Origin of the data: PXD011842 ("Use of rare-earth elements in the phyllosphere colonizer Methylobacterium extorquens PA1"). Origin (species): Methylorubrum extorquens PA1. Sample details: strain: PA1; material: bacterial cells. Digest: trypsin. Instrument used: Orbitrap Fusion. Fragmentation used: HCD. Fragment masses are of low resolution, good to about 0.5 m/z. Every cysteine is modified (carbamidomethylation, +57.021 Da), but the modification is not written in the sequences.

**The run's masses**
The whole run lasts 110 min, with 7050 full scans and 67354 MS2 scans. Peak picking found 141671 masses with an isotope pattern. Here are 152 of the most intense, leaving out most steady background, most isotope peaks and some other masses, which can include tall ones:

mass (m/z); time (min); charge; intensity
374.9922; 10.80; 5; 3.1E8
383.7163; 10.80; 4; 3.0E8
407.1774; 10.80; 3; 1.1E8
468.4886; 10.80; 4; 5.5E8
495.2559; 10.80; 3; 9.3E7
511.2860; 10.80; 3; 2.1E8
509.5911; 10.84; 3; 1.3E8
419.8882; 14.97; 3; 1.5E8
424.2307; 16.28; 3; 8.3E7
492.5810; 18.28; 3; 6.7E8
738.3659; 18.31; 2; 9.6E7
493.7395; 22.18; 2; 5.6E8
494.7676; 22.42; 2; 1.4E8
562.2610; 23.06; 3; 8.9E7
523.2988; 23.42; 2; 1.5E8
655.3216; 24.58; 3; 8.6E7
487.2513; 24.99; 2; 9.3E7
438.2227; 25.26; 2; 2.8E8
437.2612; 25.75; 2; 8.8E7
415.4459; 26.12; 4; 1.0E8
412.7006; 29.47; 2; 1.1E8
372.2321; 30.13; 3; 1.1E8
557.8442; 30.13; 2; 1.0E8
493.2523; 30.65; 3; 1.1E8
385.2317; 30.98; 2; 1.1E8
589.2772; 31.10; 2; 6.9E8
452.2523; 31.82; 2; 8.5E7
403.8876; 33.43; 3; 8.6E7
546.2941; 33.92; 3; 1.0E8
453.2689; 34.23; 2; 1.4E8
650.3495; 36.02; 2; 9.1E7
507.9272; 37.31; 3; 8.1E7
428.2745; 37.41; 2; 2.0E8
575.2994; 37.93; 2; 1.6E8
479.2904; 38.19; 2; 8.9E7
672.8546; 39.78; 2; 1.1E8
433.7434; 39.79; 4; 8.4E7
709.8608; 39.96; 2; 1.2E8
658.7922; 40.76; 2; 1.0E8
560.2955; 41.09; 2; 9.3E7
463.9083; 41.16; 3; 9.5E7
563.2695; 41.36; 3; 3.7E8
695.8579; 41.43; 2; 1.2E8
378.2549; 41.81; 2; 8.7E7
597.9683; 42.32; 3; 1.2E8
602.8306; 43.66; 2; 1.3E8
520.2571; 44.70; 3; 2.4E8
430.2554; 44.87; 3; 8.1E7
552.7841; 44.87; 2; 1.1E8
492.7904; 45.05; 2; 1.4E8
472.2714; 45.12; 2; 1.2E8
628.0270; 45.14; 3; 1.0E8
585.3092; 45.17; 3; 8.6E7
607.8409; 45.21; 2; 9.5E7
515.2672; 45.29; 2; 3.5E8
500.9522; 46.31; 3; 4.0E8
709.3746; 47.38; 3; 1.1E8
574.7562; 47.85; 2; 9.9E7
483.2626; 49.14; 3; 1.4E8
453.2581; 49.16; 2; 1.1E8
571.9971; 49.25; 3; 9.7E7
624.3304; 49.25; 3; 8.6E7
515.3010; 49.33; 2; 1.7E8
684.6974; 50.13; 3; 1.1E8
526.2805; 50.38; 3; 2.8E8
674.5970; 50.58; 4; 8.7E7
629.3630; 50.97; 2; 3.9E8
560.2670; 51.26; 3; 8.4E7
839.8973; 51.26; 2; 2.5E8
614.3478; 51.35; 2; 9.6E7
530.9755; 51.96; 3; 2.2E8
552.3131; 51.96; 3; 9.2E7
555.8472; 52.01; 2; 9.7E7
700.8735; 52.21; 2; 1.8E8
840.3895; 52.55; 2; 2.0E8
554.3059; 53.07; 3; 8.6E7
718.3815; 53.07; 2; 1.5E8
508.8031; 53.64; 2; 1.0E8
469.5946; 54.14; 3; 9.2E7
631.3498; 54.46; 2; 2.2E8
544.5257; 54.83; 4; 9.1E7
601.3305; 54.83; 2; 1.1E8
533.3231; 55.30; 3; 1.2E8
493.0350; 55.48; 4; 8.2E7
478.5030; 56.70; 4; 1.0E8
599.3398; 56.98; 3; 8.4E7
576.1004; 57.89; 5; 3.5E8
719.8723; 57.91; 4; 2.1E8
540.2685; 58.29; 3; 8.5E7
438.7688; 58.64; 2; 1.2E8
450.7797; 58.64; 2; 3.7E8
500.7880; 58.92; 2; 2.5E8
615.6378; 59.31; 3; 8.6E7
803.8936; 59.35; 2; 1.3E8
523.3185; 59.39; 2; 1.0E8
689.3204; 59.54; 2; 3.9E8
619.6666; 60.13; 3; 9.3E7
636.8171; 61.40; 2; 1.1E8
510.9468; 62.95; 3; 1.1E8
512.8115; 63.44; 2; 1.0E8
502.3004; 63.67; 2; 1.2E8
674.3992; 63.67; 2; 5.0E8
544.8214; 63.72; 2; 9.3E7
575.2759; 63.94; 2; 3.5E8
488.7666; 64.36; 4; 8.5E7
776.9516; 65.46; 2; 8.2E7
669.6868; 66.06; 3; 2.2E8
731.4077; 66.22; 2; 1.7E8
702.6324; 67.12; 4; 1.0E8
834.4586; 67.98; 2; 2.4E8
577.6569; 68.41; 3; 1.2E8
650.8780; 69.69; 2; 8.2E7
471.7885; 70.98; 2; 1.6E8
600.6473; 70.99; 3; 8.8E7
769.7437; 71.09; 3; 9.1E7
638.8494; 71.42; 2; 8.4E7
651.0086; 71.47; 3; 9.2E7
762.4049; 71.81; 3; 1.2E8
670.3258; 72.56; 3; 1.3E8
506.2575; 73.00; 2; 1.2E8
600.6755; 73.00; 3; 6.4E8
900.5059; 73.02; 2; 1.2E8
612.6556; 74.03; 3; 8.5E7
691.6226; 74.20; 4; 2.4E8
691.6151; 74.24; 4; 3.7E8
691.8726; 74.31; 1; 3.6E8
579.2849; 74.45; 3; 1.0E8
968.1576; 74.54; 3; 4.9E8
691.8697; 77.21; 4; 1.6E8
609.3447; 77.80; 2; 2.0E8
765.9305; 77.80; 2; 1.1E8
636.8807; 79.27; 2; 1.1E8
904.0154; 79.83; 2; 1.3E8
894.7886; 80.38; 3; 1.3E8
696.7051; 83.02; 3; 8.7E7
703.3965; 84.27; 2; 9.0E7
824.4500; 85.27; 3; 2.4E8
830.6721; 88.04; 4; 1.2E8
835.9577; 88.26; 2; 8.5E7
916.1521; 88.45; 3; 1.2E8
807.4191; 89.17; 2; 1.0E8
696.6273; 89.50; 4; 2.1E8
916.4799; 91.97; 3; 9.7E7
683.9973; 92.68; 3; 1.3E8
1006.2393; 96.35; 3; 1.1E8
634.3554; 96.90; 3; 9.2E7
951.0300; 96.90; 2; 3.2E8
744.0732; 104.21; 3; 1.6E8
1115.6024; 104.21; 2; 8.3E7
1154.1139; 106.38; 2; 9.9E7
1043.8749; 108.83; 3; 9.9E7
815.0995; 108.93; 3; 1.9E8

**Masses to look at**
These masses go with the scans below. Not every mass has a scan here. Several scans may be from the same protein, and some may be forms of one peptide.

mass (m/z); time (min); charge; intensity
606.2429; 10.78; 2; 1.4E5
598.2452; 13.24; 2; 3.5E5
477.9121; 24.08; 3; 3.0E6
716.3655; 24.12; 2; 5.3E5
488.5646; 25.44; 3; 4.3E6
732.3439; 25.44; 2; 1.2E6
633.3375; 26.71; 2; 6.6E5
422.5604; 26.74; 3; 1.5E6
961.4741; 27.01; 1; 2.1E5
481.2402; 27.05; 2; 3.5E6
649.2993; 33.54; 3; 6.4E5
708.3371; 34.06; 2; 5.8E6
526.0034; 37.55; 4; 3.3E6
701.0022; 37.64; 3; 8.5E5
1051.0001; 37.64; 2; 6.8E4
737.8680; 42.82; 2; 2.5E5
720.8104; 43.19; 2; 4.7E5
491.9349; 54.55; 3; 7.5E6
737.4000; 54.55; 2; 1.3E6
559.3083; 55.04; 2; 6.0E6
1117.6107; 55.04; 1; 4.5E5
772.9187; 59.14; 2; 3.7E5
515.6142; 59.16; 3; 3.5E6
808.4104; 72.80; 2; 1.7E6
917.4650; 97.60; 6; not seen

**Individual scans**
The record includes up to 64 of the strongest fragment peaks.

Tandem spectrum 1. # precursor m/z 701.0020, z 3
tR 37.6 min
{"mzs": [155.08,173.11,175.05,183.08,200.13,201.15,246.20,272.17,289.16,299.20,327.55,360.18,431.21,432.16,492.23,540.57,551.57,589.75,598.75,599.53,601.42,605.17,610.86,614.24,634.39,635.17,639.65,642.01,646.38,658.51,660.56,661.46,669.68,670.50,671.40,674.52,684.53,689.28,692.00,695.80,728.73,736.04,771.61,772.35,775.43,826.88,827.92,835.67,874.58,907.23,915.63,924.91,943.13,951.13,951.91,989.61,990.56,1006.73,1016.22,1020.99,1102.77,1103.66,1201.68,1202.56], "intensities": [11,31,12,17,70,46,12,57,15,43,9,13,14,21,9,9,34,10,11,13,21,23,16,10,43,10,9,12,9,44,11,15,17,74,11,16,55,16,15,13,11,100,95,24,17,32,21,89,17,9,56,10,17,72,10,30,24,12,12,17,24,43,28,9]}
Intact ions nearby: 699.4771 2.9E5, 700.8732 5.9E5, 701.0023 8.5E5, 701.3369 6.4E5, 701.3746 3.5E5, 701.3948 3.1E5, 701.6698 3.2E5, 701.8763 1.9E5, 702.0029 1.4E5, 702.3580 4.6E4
Fragment annotation: 175.05 is y1, 674.52 is y6, 598.75 is y10++, 642.01 is y11++, 670.50 is y12++, 736.04 is y13++, 771.61 is y14++, 835.67 is y15++, 915.63 is y16++, 610.86 is y16+++, 951.13 is y17++, 634.39 is y17+++, 272.17 is b3, 432.16 is b4, 661.46 is y12-H2O++, 183.08 is b2-H2O, 173.11 is a2, 614.24 is b6-NH3 or b17+++
Peptide candidates:
1. AEACQAMGSDRLHGEILSR, 0.99
Source protein: Formate dehydrogenase subunit gamma (fdh2C, Q84FW3, Methylorubrum extorquens)

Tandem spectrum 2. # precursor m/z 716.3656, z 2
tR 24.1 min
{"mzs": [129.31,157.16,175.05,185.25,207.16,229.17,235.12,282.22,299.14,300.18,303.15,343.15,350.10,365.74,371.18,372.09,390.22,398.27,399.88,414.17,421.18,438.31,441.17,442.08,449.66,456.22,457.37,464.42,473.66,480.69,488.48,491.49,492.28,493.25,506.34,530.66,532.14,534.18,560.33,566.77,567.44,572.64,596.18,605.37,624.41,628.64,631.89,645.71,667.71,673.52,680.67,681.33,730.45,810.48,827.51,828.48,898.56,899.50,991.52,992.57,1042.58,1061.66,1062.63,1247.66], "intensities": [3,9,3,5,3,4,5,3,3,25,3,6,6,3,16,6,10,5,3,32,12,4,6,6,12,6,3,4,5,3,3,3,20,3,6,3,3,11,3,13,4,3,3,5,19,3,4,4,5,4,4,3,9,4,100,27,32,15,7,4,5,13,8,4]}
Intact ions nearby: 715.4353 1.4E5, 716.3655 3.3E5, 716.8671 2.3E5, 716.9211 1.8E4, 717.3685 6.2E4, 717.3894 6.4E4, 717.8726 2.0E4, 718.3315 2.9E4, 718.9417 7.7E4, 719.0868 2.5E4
Fragment annotation: 175.05 is y1, 303.15 is y2, 390.22 is y3, 730.45 is y6, 365.74 is y6++, 827.51 is y7, 414.17 is y7++, 898.56 is y8, 449.66 is y8++, 1061.66 is y9, 566.77 is y10++, 1247.66 is y11, 624.41 is y11++, 185.25 is b2, 300.18 is b3, 371.18 is b4, 534.18 is b5, 605.37 is b6, 1042.58 is b10, 810.48 is y7-NH3, 282.22 is b3-H2O, 343.15 is a4, 506.34 is a5, 157.16 is a2 or y1-H2O, 372.09 is b4 isotope, 828.48 is y7 isotope, 899.50 is y8 isotope, 1062.63 is y9 isotope
Peptide candidates:
1. AIDAYAPPKDSQR, 0.99
Source protein: 3',5'-cyclic-nucleotide phosphodiesterase (KEC54_10155, A0A1P8QVM0, Methylorubrum extorquens)

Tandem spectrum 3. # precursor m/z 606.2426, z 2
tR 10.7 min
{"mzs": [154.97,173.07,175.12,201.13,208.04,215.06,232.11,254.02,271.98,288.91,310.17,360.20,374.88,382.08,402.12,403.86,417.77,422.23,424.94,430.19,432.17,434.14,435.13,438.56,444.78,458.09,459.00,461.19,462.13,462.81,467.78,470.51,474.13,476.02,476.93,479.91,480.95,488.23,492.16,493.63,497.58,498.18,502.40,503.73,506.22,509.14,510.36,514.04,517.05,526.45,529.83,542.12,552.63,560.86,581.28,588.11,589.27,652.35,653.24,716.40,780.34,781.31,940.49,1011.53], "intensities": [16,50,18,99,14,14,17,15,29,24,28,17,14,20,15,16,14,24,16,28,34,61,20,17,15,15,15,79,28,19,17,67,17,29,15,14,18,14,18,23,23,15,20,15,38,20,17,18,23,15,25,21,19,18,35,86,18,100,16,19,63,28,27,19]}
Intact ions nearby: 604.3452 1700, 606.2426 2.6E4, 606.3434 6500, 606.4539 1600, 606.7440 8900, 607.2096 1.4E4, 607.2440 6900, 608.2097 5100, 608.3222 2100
Compared with scan 1, the neutral mass is about 889.51 Da lighter. Recurring here: scan 1's b4 and y1. Shifted by that mass, divided by the ion's charge: that scan's y16++ to 470.51 (y8++ here), y17++ to 506.22 (y9++ here).
Fragment annotation: 175.12 is y1, 434.14 is y4, 581.28 is y5, 652.35 is y6, 780.34 is y7, 940.49 is y8, 470.51 is y8++, 1011.53 is y9, 506.22 is y9++, 201.13 is b2, 432.17 is b4, 360.20 is y3-NH3, 173.07 is a2, 435.13 is y4 isotope, 653.24 is y6 isotope, 781.31 is y7 isotope
Peptide candidates:
1. AEACQAM(+15.99)GSDR, 0.99
Source protein: Formate dehydrogenase subunit gamma (fdh2C, Q84FW3, Methylorubrum extorquens)

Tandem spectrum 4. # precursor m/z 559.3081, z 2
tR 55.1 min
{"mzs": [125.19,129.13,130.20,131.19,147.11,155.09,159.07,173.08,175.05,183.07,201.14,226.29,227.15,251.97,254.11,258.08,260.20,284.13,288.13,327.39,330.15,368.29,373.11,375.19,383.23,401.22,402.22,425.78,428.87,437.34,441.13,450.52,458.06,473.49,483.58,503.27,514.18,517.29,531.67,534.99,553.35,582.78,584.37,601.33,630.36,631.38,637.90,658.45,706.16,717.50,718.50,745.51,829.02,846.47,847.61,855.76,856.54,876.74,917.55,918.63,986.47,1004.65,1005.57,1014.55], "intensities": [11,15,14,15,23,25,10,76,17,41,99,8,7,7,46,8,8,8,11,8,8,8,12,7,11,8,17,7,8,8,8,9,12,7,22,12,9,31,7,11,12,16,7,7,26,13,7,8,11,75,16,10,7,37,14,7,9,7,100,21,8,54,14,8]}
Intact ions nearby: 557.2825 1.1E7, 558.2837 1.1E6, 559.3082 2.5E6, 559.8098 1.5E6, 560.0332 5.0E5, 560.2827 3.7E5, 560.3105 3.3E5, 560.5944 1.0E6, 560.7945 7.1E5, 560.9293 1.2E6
Fragment annotation: 147.11 is y1, 260.20 is y2, 402.22 is y4, 517.29 is y5, 630.36 is y6, 717.50 is y7, 846.47 is y8, 917.55 is y9, 1004.65 is y10, 201.14 is b2, 401.22 is b4, 601.33 is b6, 129.13 is y1-H2O, 986.47 is y10-H2O, 183.07 is b2-H2O, 254.11 is b3-H2O, 383.23 is b4-H2O, 173.08 is a2, 631.38 is y6 isotope, 718.50 is y7 isotope, 847.61 is y8 isotope, 918.63 is y9 isotope, 1005.57 is y10 isotope
Peptide candidates:
1. LSAESLDAALK, 0.99
Source protein: Formate dehydrogenase subunit gamma (fdh2C, Q84FW3, Methylorubrum extorquens)

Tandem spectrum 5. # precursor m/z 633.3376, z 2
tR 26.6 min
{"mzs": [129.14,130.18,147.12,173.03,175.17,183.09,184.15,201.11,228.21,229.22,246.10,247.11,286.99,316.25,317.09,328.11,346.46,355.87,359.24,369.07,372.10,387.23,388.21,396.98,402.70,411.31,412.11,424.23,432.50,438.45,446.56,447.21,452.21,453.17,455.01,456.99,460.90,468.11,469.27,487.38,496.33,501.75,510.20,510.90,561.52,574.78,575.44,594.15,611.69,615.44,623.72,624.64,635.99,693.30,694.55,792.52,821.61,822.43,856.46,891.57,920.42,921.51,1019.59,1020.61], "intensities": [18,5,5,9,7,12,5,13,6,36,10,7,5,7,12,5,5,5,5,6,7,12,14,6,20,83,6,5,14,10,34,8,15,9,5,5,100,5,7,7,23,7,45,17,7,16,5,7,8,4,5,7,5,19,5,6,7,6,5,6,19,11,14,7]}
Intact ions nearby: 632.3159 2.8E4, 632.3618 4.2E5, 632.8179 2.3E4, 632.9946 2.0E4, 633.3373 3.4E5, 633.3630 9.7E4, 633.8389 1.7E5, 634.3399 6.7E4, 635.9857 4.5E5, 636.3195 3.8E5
Fragment annotation: 456.99 is b4, 594.15 is b5, 693.30 is b6, 411.31 is b7++, 920.42 is b8, 460.90 is b8++, 1019.59 is b9, 510.20 is b9++, 574.78 is b10++, 328.11 is y3-H2O, 792.52 is y7-NH3, 921.51 is b8 isotope, 1020.61 is b9 isotope
Peptide candidates:
1. KPACHVQVVEV, 0.98
Source protein: Putative hydrolase, metallo-beta-lactamase superfamily (KEC54_06100, A0A1P8QJK5, Methylorubrum extorquens)

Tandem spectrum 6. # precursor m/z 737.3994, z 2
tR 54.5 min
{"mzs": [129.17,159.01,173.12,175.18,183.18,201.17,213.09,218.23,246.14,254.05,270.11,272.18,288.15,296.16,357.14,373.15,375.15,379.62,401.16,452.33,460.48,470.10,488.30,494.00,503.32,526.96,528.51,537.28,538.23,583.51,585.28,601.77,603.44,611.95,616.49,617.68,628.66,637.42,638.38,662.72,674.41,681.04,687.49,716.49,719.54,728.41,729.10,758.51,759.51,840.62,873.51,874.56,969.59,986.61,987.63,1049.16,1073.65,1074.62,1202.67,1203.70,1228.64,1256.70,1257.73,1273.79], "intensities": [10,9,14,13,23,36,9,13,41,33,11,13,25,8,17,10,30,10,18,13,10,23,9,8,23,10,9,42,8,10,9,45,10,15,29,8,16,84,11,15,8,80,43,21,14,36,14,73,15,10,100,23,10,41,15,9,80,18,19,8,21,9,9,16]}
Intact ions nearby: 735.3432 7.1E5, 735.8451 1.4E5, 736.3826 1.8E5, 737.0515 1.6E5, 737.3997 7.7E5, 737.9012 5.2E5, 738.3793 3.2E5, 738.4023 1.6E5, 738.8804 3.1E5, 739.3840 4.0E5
Relative to scan 4, the neutral mass is about 356.18 Da heavier. The peaks in common include that scan's b2 and b4. Shifted by that mass: that scan's y1 to 503.32 (y4 here), y2 to 616.49 (y5 here), y4 to 758.51 (y7 here), y5 to 873.51 (y8 here), y6 to 986.61 (y9 here).
Fragment annotation: 175.18 is y1, 246.14 is y2, 375.15 is y3, 503.32 is y4, 616.49 is y5, 687.49 is y6, 758.51 is y7, 873.51 is y8, 986.61 is y9, 494.00 is y9++, 1073.65 is y10, 537.28 is y10++, 1202.67 is y11, 601.77 is y11++, 1273.79 is y12, 637.42 is y12++, 681.04 is y13++, 201.17 is b2, 272.18 is b3, 401.16 is b4, 488.30 is b5, 716.49 is b7, 1228.64 is b12, 969.59 is y9-NH3, 1256.70 is y12-NH3, 183.18 is b2-H2O, 173.12 is a2, 728.41 is p-H2O++, 617.68 is y5 isotope, 759.51 is y7 isotope, 874.56 is y8 isotope, 987.63 is y9 isotope, 1074.62 is y10 isotope, 1203.70 is y11 isotope, 1257.73 is y12-NH3 isotope
Peptide candidates:
1. LSAESLDAALKEAR, 0.99
Source protein: Formate dehydrogenase subunit gamma (fdh2C, Q84FW3, Methylorubrum extorquens)

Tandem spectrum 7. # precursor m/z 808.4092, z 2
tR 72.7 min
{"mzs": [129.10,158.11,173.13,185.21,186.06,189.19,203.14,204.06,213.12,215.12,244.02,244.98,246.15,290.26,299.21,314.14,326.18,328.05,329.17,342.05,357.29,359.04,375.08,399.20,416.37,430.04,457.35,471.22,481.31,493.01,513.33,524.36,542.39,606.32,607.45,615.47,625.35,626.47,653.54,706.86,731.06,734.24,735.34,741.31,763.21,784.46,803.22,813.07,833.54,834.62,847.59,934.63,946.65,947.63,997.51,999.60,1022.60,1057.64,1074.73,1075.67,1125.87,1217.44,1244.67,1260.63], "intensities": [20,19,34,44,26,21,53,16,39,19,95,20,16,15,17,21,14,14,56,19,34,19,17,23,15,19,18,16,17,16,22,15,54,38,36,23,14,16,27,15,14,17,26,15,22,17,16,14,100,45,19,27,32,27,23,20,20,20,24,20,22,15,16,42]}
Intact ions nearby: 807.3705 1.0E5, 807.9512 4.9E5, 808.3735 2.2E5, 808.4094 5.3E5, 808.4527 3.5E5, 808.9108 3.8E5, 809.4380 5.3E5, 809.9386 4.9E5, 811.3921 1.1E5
Fragment annotation: no ion series assigned
Peptide candidates: no reliable match

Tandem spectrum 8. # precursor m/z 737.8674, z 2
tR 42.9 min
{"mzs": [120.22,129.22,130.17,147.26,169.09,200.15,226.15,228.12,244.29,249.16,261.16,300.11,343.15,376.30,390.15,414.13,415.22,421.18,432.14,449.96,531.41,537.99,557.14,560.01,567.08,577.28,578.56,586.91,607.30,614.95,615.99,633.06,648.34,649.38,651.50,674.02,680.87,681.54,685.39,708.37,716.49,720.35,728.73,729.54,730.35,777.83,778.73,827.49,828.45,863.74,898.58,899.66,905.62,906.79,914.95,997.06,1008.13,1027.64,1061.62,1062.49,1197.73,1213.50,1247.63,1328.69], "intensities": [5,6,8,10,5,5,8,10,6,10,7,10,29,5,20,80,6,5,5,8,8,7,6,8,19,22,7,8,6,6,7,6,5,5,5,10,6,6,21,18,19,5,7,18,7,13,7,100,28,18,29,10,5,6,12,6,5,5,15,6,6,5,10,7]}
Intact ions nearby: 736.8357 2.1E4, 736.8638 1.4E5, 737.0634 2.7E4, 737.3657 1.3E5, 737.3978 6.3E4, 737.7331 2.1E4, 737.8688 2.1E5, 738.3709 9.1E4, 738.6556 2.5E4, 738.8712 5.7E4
Compared with scan 2, this peptide measures about 43.00 Da heavier. Shared peaks include that scan's y3, y7, y8, y8++, y9, y10++ and y11. Moved by the same mass: that scan's b2 to 228.12, b3 to 343.15, b4 to 414.13, b5 to 577.28, b6 to 648.34.
Fragment annotation: 390.15 is y3, 827.49 is y7, 898.58 is y8, 449.96 is y8++, 1061.62 is y9, 531.41 is y9++, 567.08 is y10++, 1247.63 is y11, 680.87 is y12++, 228.12 is b2, 343.15 is b3, 414.13 is b4, 577.28 is b5, 648.34 is b6, 200.15 is a2, 415.22 is b4 isotope, 828.45 is y7 isotope, 899.66 is y8 isotope, 1062.49 is y9 isotope
Peptide candidates:
1. (+43.01)-AIDAYAPPKDSQR, 0.90
Source protein: 3',5'-cyclic-nucleotide phosphodiesterase (KEC54_10155, A0A1P8QVM0, Methylorubrum extorquens)

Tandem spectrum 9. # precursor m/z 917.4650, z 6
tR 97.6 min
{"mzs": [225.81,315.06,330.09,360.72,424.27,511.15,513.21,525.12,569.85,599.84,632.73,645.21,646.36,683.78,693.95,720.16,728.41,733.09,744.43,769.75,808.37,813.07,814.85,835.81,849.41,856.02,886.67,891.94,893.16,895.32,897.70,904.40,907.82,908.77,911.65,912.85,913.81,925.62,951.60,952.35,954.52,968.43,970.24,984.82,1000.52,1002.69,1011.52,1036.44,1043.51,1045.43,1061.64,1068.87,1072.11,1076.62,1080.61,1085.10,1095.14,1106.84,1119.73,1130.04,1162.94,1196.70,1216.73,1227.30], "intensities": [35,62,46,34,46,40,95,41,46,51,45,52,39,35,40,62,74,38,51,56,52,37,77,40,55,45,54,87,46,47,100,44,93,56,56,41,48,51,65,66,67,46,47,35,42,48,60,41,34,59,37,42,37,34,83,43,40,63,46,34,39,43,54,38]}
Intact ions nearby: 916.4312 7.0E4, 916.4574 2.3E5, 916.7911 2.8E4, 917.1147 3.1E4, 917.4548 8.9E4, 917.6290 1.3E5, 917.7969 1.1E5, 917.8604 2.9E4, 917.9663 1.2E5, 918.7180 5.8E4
Fragment annotation: no ion series assigned
Peptide candidates: none found

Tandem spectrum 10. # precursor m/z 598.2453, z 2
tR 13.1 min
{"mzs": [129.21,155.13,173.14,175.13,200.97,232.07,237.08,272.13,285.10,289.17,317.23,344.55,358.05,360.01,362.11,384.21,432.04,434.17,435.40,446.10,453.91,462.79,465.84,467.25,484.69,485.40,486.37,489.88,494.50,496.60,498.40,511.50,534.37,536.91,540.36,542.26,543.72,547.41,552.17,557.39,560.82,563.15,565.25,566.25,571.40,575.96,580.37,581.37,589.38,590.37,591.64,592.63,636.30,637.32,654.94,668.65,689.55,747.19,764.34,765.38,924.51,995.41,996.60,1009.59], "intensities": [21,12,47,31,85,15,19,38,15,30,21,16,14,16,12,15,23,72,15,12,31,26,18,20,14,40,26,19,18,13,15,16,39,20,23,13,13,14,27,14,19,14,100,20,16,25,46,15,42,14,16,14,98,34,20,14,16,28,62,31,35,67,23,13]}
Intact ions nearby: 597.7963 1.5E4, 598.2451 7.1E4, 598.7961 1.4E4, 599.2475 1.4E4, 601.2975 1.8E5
Against scan 3, the neutral mass is about 15.99 Da lighter. Recurring here: that scan's b2, b4, y1 and y4. Moved by the same mass, divided by the ion's charge: that scan's y5 to 565.25, y6 to 636.30, y7 to 764.34, y8 to 924.51, y8++ to 462.79.
Fragment annotation: 175.13 is y1, 434.17 is y4, 565.25 is y5, 636.30 is y6, 764.34 is y7, 924.51 is y8, 462.79 is y8++, 995.41 is y9, 498.40 is y9++, 200.97 is b2, 272.13 is b3, 432.04 is b4, 542.26 is b5-H2O, 173.14 is a2, 589.38 is p-H2O++, 566.25 is y5 isotope, 637.32 is y6 isotope, 765.38 is y7 isotope, 996.60 is y9 isotope
Peptide candidates:
1. AEACQAMGSDR, 0.99
Source protein: Formate dehydrogenase subunit gamma (fdh2C, Q84FW3, Methylorubrum extorquens)

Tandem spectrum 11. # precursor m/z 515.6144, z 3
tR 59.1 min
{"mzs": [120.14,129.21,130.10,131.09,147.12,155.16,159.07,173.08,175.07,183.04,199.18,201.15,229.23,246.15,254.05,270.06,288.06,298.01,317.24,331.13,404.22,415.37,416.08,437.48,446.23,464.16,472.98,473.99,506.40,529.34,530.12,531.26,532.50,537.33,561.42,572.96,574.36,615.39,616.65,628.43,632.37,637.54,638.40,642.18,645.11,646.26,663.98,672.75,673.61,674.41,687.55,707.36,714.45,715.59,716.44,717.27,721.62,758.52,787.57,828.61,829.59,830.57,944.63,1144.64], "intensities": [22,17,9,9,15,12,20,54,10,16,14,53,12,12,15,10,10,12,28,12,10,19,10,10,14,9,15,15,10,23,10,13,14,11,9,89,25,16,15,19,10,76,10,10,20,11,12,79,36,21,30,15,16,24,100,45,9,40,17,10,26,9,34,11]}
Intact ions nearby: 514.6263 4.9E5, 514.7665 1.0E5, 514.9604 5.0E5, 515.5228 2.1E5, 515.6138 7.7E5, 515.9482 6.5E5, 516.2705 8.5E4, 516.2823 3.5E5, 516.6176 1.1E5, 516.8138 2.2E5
Against scan 6, the neutral mass is about 71.04 Da heavier. Shared peaks include scan 6's b2. Shifted by that mass: that scan's b7 to 787.57 (b8 here), y1 to 246.15 (y2 here), y2 to 317.24 (y3 here), y3 to 446.23 (y4 here), y4 to 574.36 (y5 here).
Fragment annotation: 246.15 is y2, 317.24 is y3, 446.23 is y4, 574.36 is y5, 687.55 is y6, 758.52 is y7, 829.59 is y8, 415.37 is y8++, 944.63 is y9, 472.98 is y9++, 529.34 is y10++, 1144.64 is y11, 572.96 is y11++, 637.54 is y12++, 672.75 is y13++, 201.15 is b2, 787.57 is b8, 229.23 is y2-NH3, 173.08 is a2, 716.44 is b7 or y14++, 830.57 is y8 isotope
Peptide candidates:
1. LSAESLDAALKEARA, 0.99
Source protein: Formate dehydrogenase subunit gamma (fdh2C, Q84FW3, Methylorubrum extorquens)

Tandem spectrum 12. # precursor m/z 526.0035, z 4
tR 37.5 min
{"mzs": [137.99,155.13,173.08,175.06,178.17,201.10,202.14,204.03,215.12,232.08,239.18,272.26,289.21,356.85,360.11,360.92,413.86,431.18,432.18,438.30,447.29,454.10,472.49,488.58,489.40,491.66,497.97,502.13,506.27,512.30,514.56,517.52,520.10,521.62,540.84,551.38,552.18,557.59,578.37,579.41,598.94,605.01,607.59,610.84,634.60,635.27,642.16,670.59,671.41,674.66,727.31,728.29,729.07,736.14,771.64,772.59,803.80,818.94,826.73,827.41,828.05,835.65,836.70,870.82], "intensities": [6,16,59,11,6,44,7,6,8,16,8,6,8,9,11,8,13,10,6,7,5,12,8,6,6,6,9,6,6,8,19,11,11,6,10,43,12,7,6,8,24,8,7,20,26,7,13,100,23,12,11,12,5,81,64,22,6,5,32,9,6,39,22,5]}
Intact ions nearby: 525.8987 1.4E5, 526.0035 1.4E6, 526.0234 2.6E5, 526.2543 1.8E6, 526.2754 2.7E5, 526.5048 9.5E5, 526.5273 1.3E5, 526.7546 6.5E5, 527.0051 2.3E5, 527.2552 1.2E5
Same neutral mass as scan 1, in a different charge state and at about the same time. Recurring here: that scan's y1, y11++, y12++, y13++, y14++, y15++, y16+++ and y17+++.
Fragment annotation: 175.06 is y1, 540.84 is y9++, 642.16 is y11++, 670.59 is y12++, 736.14 is y13++, 771.64 is y14++, 835.65 is y15++, 610.84 is y16+++, 634.60 is y17+++, 201.10 is b2, 272.26 is b3, 173.08 is a2
Peptide candidates:
1. AEACQAMGSDRLHGEILSR, 0.99
Source protein: Formate dehydrogenase subunit gamma (fdh2C, Q84FW3, Methylorubrum extorquens)

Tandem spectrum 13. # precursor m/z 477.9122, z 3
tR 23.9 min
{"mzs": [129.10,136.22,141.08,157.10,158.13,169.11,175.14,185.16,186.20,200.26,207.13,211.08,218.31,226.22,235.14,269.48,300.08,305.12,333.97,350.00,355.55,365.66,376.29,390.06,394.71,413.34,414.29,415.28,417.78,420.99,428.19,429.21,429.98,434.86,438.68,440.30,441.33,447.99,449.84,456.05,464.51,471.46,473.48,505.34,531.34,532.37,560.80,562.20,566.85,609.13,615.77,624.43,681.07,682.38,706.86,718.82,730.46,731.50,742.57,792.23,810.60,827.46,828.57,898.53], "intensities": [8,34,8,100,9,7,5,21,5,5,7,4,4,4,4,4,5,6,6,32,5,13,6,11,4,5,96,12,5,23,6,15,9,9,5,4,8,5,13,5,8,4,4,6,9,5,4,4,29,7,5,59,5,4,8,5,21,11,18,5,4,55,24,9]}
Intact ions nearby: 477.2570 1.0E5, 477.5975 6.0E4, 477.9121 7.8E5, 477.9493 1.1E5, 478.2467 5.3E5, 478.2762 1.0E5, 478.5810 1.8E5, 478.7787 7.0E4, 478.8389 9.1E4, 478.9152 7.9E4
The same neutral mass as scan 2, in a different charge state and at about the same time. Recurring here: that scan's y6, y6++, y7, y7++, y8, y8++, y10++ and y11++.
Fragment annotation: 175.14 is y1, 505.34 is y4, 730.46 is y6, 365.66 is y6++, 827.46 is y7, 414.29 is y7++, 898.53 is y8, 449.84 is y8++, 531.34 is y9++, 566.85 is y10++, 624.43 is y11++, 681.07 is y12++, 185.16 is b2, 464.51 is b9++, 157.10 is y1-H2O or a2, 136.22 is Imm-Y, 731.50 is y6 isotope, 828.57 is y7 isotope
Peptide candidates:
1. AIDAYAPPKDSQR, 0.99
Source protein: 3',5'-cyclic-nucleotide phosphodiesterase (KEC54_10155, A0A1P8QVM0, Methylorubrum extorquens)

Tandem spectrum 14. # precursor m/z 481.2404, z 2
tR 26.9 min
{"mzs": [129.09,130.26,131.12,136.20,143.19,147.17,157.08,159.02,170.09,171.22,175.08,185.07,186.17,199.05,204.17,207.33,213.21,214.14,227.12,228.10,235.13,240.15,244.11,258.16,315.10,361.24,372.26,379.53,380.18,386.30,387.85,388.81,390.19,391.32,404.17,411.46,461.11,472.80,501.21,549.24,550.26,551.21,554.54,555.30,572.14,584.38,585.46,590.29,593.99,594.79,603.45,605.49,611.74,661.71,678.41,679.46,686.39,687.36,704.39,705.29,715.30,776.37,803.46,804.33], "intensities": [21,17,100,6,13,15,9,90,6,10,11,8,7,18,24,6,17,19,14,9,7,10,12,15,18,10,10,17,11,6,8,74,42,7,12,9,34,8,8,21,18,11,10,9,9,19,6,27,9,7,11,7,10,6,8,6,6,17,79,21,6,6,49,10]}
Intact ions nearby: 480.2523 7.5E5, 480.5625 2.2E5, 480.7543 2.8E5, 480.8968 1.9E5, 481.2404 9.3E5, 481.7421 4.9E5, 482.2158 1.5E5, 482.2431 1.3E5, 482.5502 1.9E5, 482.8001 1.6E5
Fragment annotation: 147.17 is y1, 204.17 is y2, 390.19 is y3, 461.11 is y4, 590.29 is y5, 704.39 is y6, 803.46 is y7, 258.16 is b3, 501.21 is b5, 129.09 is y1-H2O, 686.39 is y6-H2O, 687.36 is y6-NH3, 240.15 is b3-H2O, 131.12 is a2, 372.26 is b4 or y3-H2O, 391.32 is y3 isotope, 705.29 is y6 isotope, 804.33 is y7 isotope
Peptide candidates:
1. SAVNEAWGK, 0.99
Source protein: Putative hydrolase, metallo-beta-lactamase superfamily (KEC54_06100, A0A1P8QJK5, Methylorubrum extorquens)

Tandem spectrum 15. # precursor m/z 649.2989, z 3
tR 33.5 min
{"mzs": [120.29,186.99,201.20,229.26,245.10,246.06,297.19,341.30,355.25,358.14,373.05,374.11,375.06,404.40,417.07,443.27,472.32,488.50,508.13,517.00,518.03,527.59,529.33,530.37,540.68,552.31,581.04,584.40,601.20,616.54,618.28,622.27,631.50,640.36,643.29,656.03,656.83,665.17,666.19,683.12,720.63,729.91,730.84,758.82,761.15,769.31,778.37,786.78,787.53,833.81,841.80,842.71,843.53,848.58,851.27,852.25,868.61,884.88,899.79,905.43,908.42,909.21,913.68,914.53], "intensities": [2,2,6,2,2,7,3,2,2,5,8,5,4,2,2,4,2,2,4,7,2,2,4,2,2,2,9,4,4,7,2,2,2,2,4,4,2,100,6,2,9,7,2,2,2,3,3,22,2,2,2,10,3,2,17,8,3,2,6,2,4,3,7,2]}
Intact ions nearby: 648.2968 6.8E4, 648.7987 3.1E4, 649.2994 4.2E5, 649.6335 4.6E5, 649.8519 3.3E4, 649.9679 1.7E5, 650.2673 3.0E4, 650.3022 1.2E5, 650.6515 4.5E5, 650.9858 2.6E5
Fragment annotation: 373.05 is y3, 529.33 is y4, 517.00 is y9++, 581.04 is y11++, 616.54 is y12++, 665.17 is y13++, 786.78 is y15++, 851.27 is y16++, 246.06 is b2, 618.28 is b5, 720.63 is y14-H2O++, 842.71 is y16-NH3++, 601.20 is b5-NH3, 769.31 is b7-NH3
Peptide candidates:
1. MNENEPAGAFPSGDRPTR, 0.99
Source protein: Anti-sigma factor (KEC54_16210, A0A2N9AQ40, Methylorubrum extorquens)

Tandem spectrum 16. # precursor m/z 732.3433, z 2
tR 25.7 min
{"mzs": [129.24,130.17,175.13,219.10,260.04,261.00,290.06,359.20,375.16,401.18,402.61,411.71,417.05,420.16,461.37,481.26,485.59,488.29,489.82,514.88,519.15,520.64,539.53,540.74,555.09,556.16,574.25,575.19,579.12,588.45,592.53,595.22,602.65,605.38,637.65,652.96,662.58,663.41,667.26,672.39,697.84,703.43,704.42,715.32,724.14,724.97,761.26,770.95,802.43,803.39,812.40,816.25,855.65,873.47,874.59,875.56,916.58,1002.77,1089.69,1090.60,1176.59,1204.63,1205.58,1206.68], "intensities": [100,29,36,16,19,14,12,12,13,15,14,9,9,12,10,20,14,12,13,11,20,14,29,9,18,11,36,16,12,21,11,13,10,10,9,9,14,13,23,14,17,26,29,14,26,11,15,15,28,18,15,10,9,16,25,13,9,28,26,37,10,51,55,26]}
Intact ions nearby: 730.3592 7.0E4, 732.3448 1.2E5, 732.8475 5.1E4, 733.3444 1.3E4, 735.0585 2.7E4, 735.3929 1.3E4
Fragment annotation: 175.13 is y1, 290.06 is y2, 574.25 is y5, 703.43 is y6, 802.43 is y7, 873.47 is y8, 1089.69 is y10, 1204.63 is y11, 260.04 is b2, 375.16 is b3, 761.26 is b7, 575.19 is y5 isotope, 803.39 is y7 isotope
Peptide candidates:
1. MKDSEAVENAVDR, 0.99
Source protein: Putative hydrolase, metallo-beta-lactamase superfamily (KEC54_06100, A0A1P8QJK5, Methylorubrum extorquens)

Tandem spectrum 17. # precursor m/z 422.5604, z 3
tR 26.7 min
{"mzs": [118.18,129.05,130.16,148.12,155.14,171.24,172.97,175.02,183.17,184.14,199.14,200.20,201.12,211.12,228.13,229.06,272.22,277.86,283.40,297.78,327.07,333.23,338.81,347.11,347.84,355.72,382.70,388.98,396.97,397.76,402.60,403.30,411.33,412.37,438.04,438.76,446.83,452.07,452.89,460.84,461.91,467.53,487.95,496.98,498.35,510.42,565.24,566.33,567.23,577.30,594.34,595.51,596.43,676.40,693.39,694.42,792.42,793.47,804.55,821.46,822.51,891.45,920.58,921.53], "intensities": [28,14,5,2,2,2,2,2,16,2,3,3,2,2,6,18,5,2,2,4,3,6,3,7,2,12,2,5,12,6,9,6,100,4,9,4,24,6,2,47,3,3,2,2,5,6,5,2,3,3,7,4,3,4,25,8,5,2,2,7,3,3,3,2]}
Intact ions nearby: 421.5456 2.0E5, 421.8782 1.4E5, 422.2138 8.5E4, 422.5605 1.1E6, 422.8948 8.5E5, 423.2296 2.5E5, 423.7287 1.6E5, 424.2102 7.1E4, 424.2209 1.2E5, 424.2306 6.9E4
The same neutral mass as scan 5, at another charge and at about the same time. Shared peaks include scan 5's b5, b6, b7++, b8, b8++ and b9++.
Fragment annotation: 118.18 is y1, 594.34 is b5, 297.78 is b5++, 693.39 is b6, 821.46 is b7, 411.33 is b7++, 920.58 is b8, 460.84 is b8++, 510.42 is b9++, 229.06 is b4++ or y2-H2O, 402.60 is b7-H2O++ or b7-NH3++, 694.42 is b6 isotope, 822.51 is b7 isotope, 921.53 is b8 isotope
Peptide candidates:
1. KPACHVQVVEV, 0.99
Source protein: Putative hydrolase, metallo-beta-lactamase superfamily (KEC54_06100, A0A1P8QJK5, Methylorubrum extorquens)

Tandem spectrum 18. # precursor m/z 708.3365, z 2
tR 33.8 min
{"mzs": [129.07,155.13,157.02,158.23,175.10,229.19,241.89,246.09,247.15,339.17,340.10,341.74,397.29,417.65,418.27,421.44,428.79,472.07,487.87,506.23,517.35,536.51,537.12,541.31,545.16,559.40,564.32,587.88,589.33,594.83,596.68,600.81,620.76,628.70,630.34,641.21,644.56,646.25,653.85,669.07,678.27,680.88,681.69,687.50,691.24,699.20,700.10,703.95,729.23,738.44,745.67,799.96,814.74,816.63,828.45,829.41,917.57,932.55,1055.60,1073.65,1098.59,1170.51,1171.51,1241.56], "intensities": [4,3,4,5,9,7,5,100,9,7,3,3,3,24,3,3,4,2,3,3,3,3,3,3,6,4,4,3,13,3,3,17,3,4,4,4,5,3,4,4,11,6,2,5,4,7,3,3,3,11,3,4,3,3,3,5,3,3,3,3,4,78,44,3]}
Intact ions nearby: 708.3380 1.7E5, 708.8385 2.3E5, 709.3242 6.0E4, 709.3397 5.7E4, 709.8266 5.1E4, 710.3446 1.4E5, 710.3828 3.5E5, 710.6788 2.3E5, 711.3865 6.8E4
Fragment annotation: no ion series assigned
Peptide candidates: unknown

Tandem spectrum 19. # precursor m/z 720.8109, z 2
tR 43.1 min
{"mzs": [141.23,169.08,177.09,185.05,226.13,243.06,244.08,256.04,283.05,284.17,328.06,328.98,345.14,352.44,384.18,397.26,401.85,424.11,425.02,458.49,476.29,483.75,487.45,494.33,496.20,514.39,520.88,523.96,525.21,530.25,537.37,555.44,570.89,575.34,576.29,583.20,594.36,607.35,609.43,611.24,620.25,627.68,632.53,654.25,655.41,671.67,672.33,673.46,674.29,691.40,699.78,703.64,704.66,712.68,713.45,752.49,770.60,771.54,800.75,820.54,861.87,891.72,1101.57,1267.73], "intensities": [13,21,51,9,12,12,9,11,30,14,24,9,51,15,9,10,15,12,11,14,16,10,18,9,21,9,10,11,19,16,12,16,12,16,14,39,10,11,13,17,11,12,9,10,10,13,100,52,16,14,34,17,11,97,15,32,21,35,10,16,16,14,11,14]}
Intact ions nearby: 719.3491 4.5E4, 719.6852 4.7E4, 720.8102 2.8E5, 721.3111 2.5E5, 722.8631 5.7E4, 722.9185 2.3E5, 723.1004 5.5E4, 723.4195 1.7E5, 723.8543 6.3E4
Fragment annotation: 177.09 is y2, 345.14 is y4, 575.34 is y6, 672.33 is y7, 243.06 is b2, 487.45 is b4, 654.25 is y7-H2O, 712.68 is p-NH3++, 673.46 is y7 isotope
Peptide candidates:
1. LEDEPANPDDPASA, 0.99
Source protein: Anti-sigma factor (KEC54_16210, A0A2N9AQ40, Methylorubrum extorquens)

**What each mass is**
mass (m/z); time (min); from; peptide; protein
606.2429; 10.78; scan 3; AEACQAM(+15.99)GSDR; fdh2C
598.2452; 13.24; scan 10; AEACQAMGSDR; fdh2C
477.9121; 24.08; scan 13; AIDAYAPPKDSQR; 3',5'-cyclic-nucleotide phosphodiesterase (A0A1P8QVM0)
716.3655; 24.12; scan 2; AIDAYAPPKDSQR; 3',5'-cyclic-nucleotide phosphodiesterase (A0A1P8QVM0)
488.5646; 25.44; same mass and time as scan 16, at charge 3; MKDSEAVENAVDR; Putative hydrolase, metallo-beta-lactamase superfamily (A0A1P8QJK5)
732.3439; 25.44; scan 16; MKDSEAVENAVDR; Putative hydrolase, metallo-beta-lactamase superfamily (A0A1P8QJK5)
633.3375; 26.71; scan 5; KPACHVQVVEV; Putative hydrolase, metallo-beta-lactamase superfamily (A0A1P8QJK5)
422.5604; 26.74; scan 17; KPACHVQVVEV; Putative hydrolase, metallo-beta-lactamase superfamily (A0A1P8QJK5)
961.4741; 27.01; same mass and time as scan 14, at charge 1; SAVNEAWGK; Putative hydrolase, metallo-beta-lactamase superfamily (A0A1P8QJK5)
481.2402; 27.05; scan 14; SAVNEAWGK; Putative hydrolase, metallo-beta-lactamase superfamily (A0A1P8QJK5)
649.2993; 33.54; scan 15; MNENEPAGAFPSGDRPTR; Anti-sigma factor (A0A2N9AQ40)
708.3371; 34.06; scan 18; unlabelled; -
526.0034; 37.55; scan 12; AEACQAMGSDRLHGEILSR; fdh2C
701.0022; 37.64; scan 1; AEACQAMGSDRLHGEILSR; fdh2C
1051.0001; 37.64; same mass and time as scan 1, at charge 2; AEACQAMGSDRLHGEILSR; fdh2C
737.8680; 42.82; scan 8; (+43.01)-AIDAYAPPKDSQR; 3',5'-cyclic-nucleotide phosphodiesterase (A0A1P8QVM0)
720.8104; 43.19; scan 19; LEDEPANPDDPASA; Anti-sigma factor (A0A2N9AQ40)
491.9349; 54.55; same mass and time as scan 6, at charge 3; LSAESLDAALKEAR; fdh2C
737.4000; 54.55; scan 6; LSAESLDAALKEAR; fdh2C
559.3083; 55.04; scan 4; LSAESLDAALK; fdh2C
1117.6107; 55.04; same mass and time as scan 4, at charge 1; LSAESLDAALK; fdh2C
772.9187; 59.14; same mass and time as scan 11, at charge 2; LSAESLDAALKEARA; fdh2C
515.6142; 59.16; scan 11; LSAESLDAALKEARA; fdh2C
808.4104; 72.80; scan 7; unlabelled; -
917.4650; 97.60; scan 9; unlabelled; -

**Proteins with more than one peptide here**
- Scans 1, 3, 4, 6, 10, 11 and 12: 5 peptides of Formate dehydrogenase subunit gamma (fdh2C, Q84FW3, Methylorubrum extorquens). These scans cover residues 85-103 and 143-157 of its 157 residues.
- Scans 5, 14, 16 and 17: 3 peptides of Putative hydrolase, metallo-beta-lactamase superfamily (KEC54_06100, A0A1P8QJK5, Methylorubrum extorquens). These scans cover residues 522-534 and 538-557 of its 557 residues.
- Scans 15 and 19: 2 peptides of Anti-sigma factor (KEC54_16210, A0A2N9AQ40, Methylorubrum extorquens). These scans cover residues 1-18 and 60-73 of its 73 residues.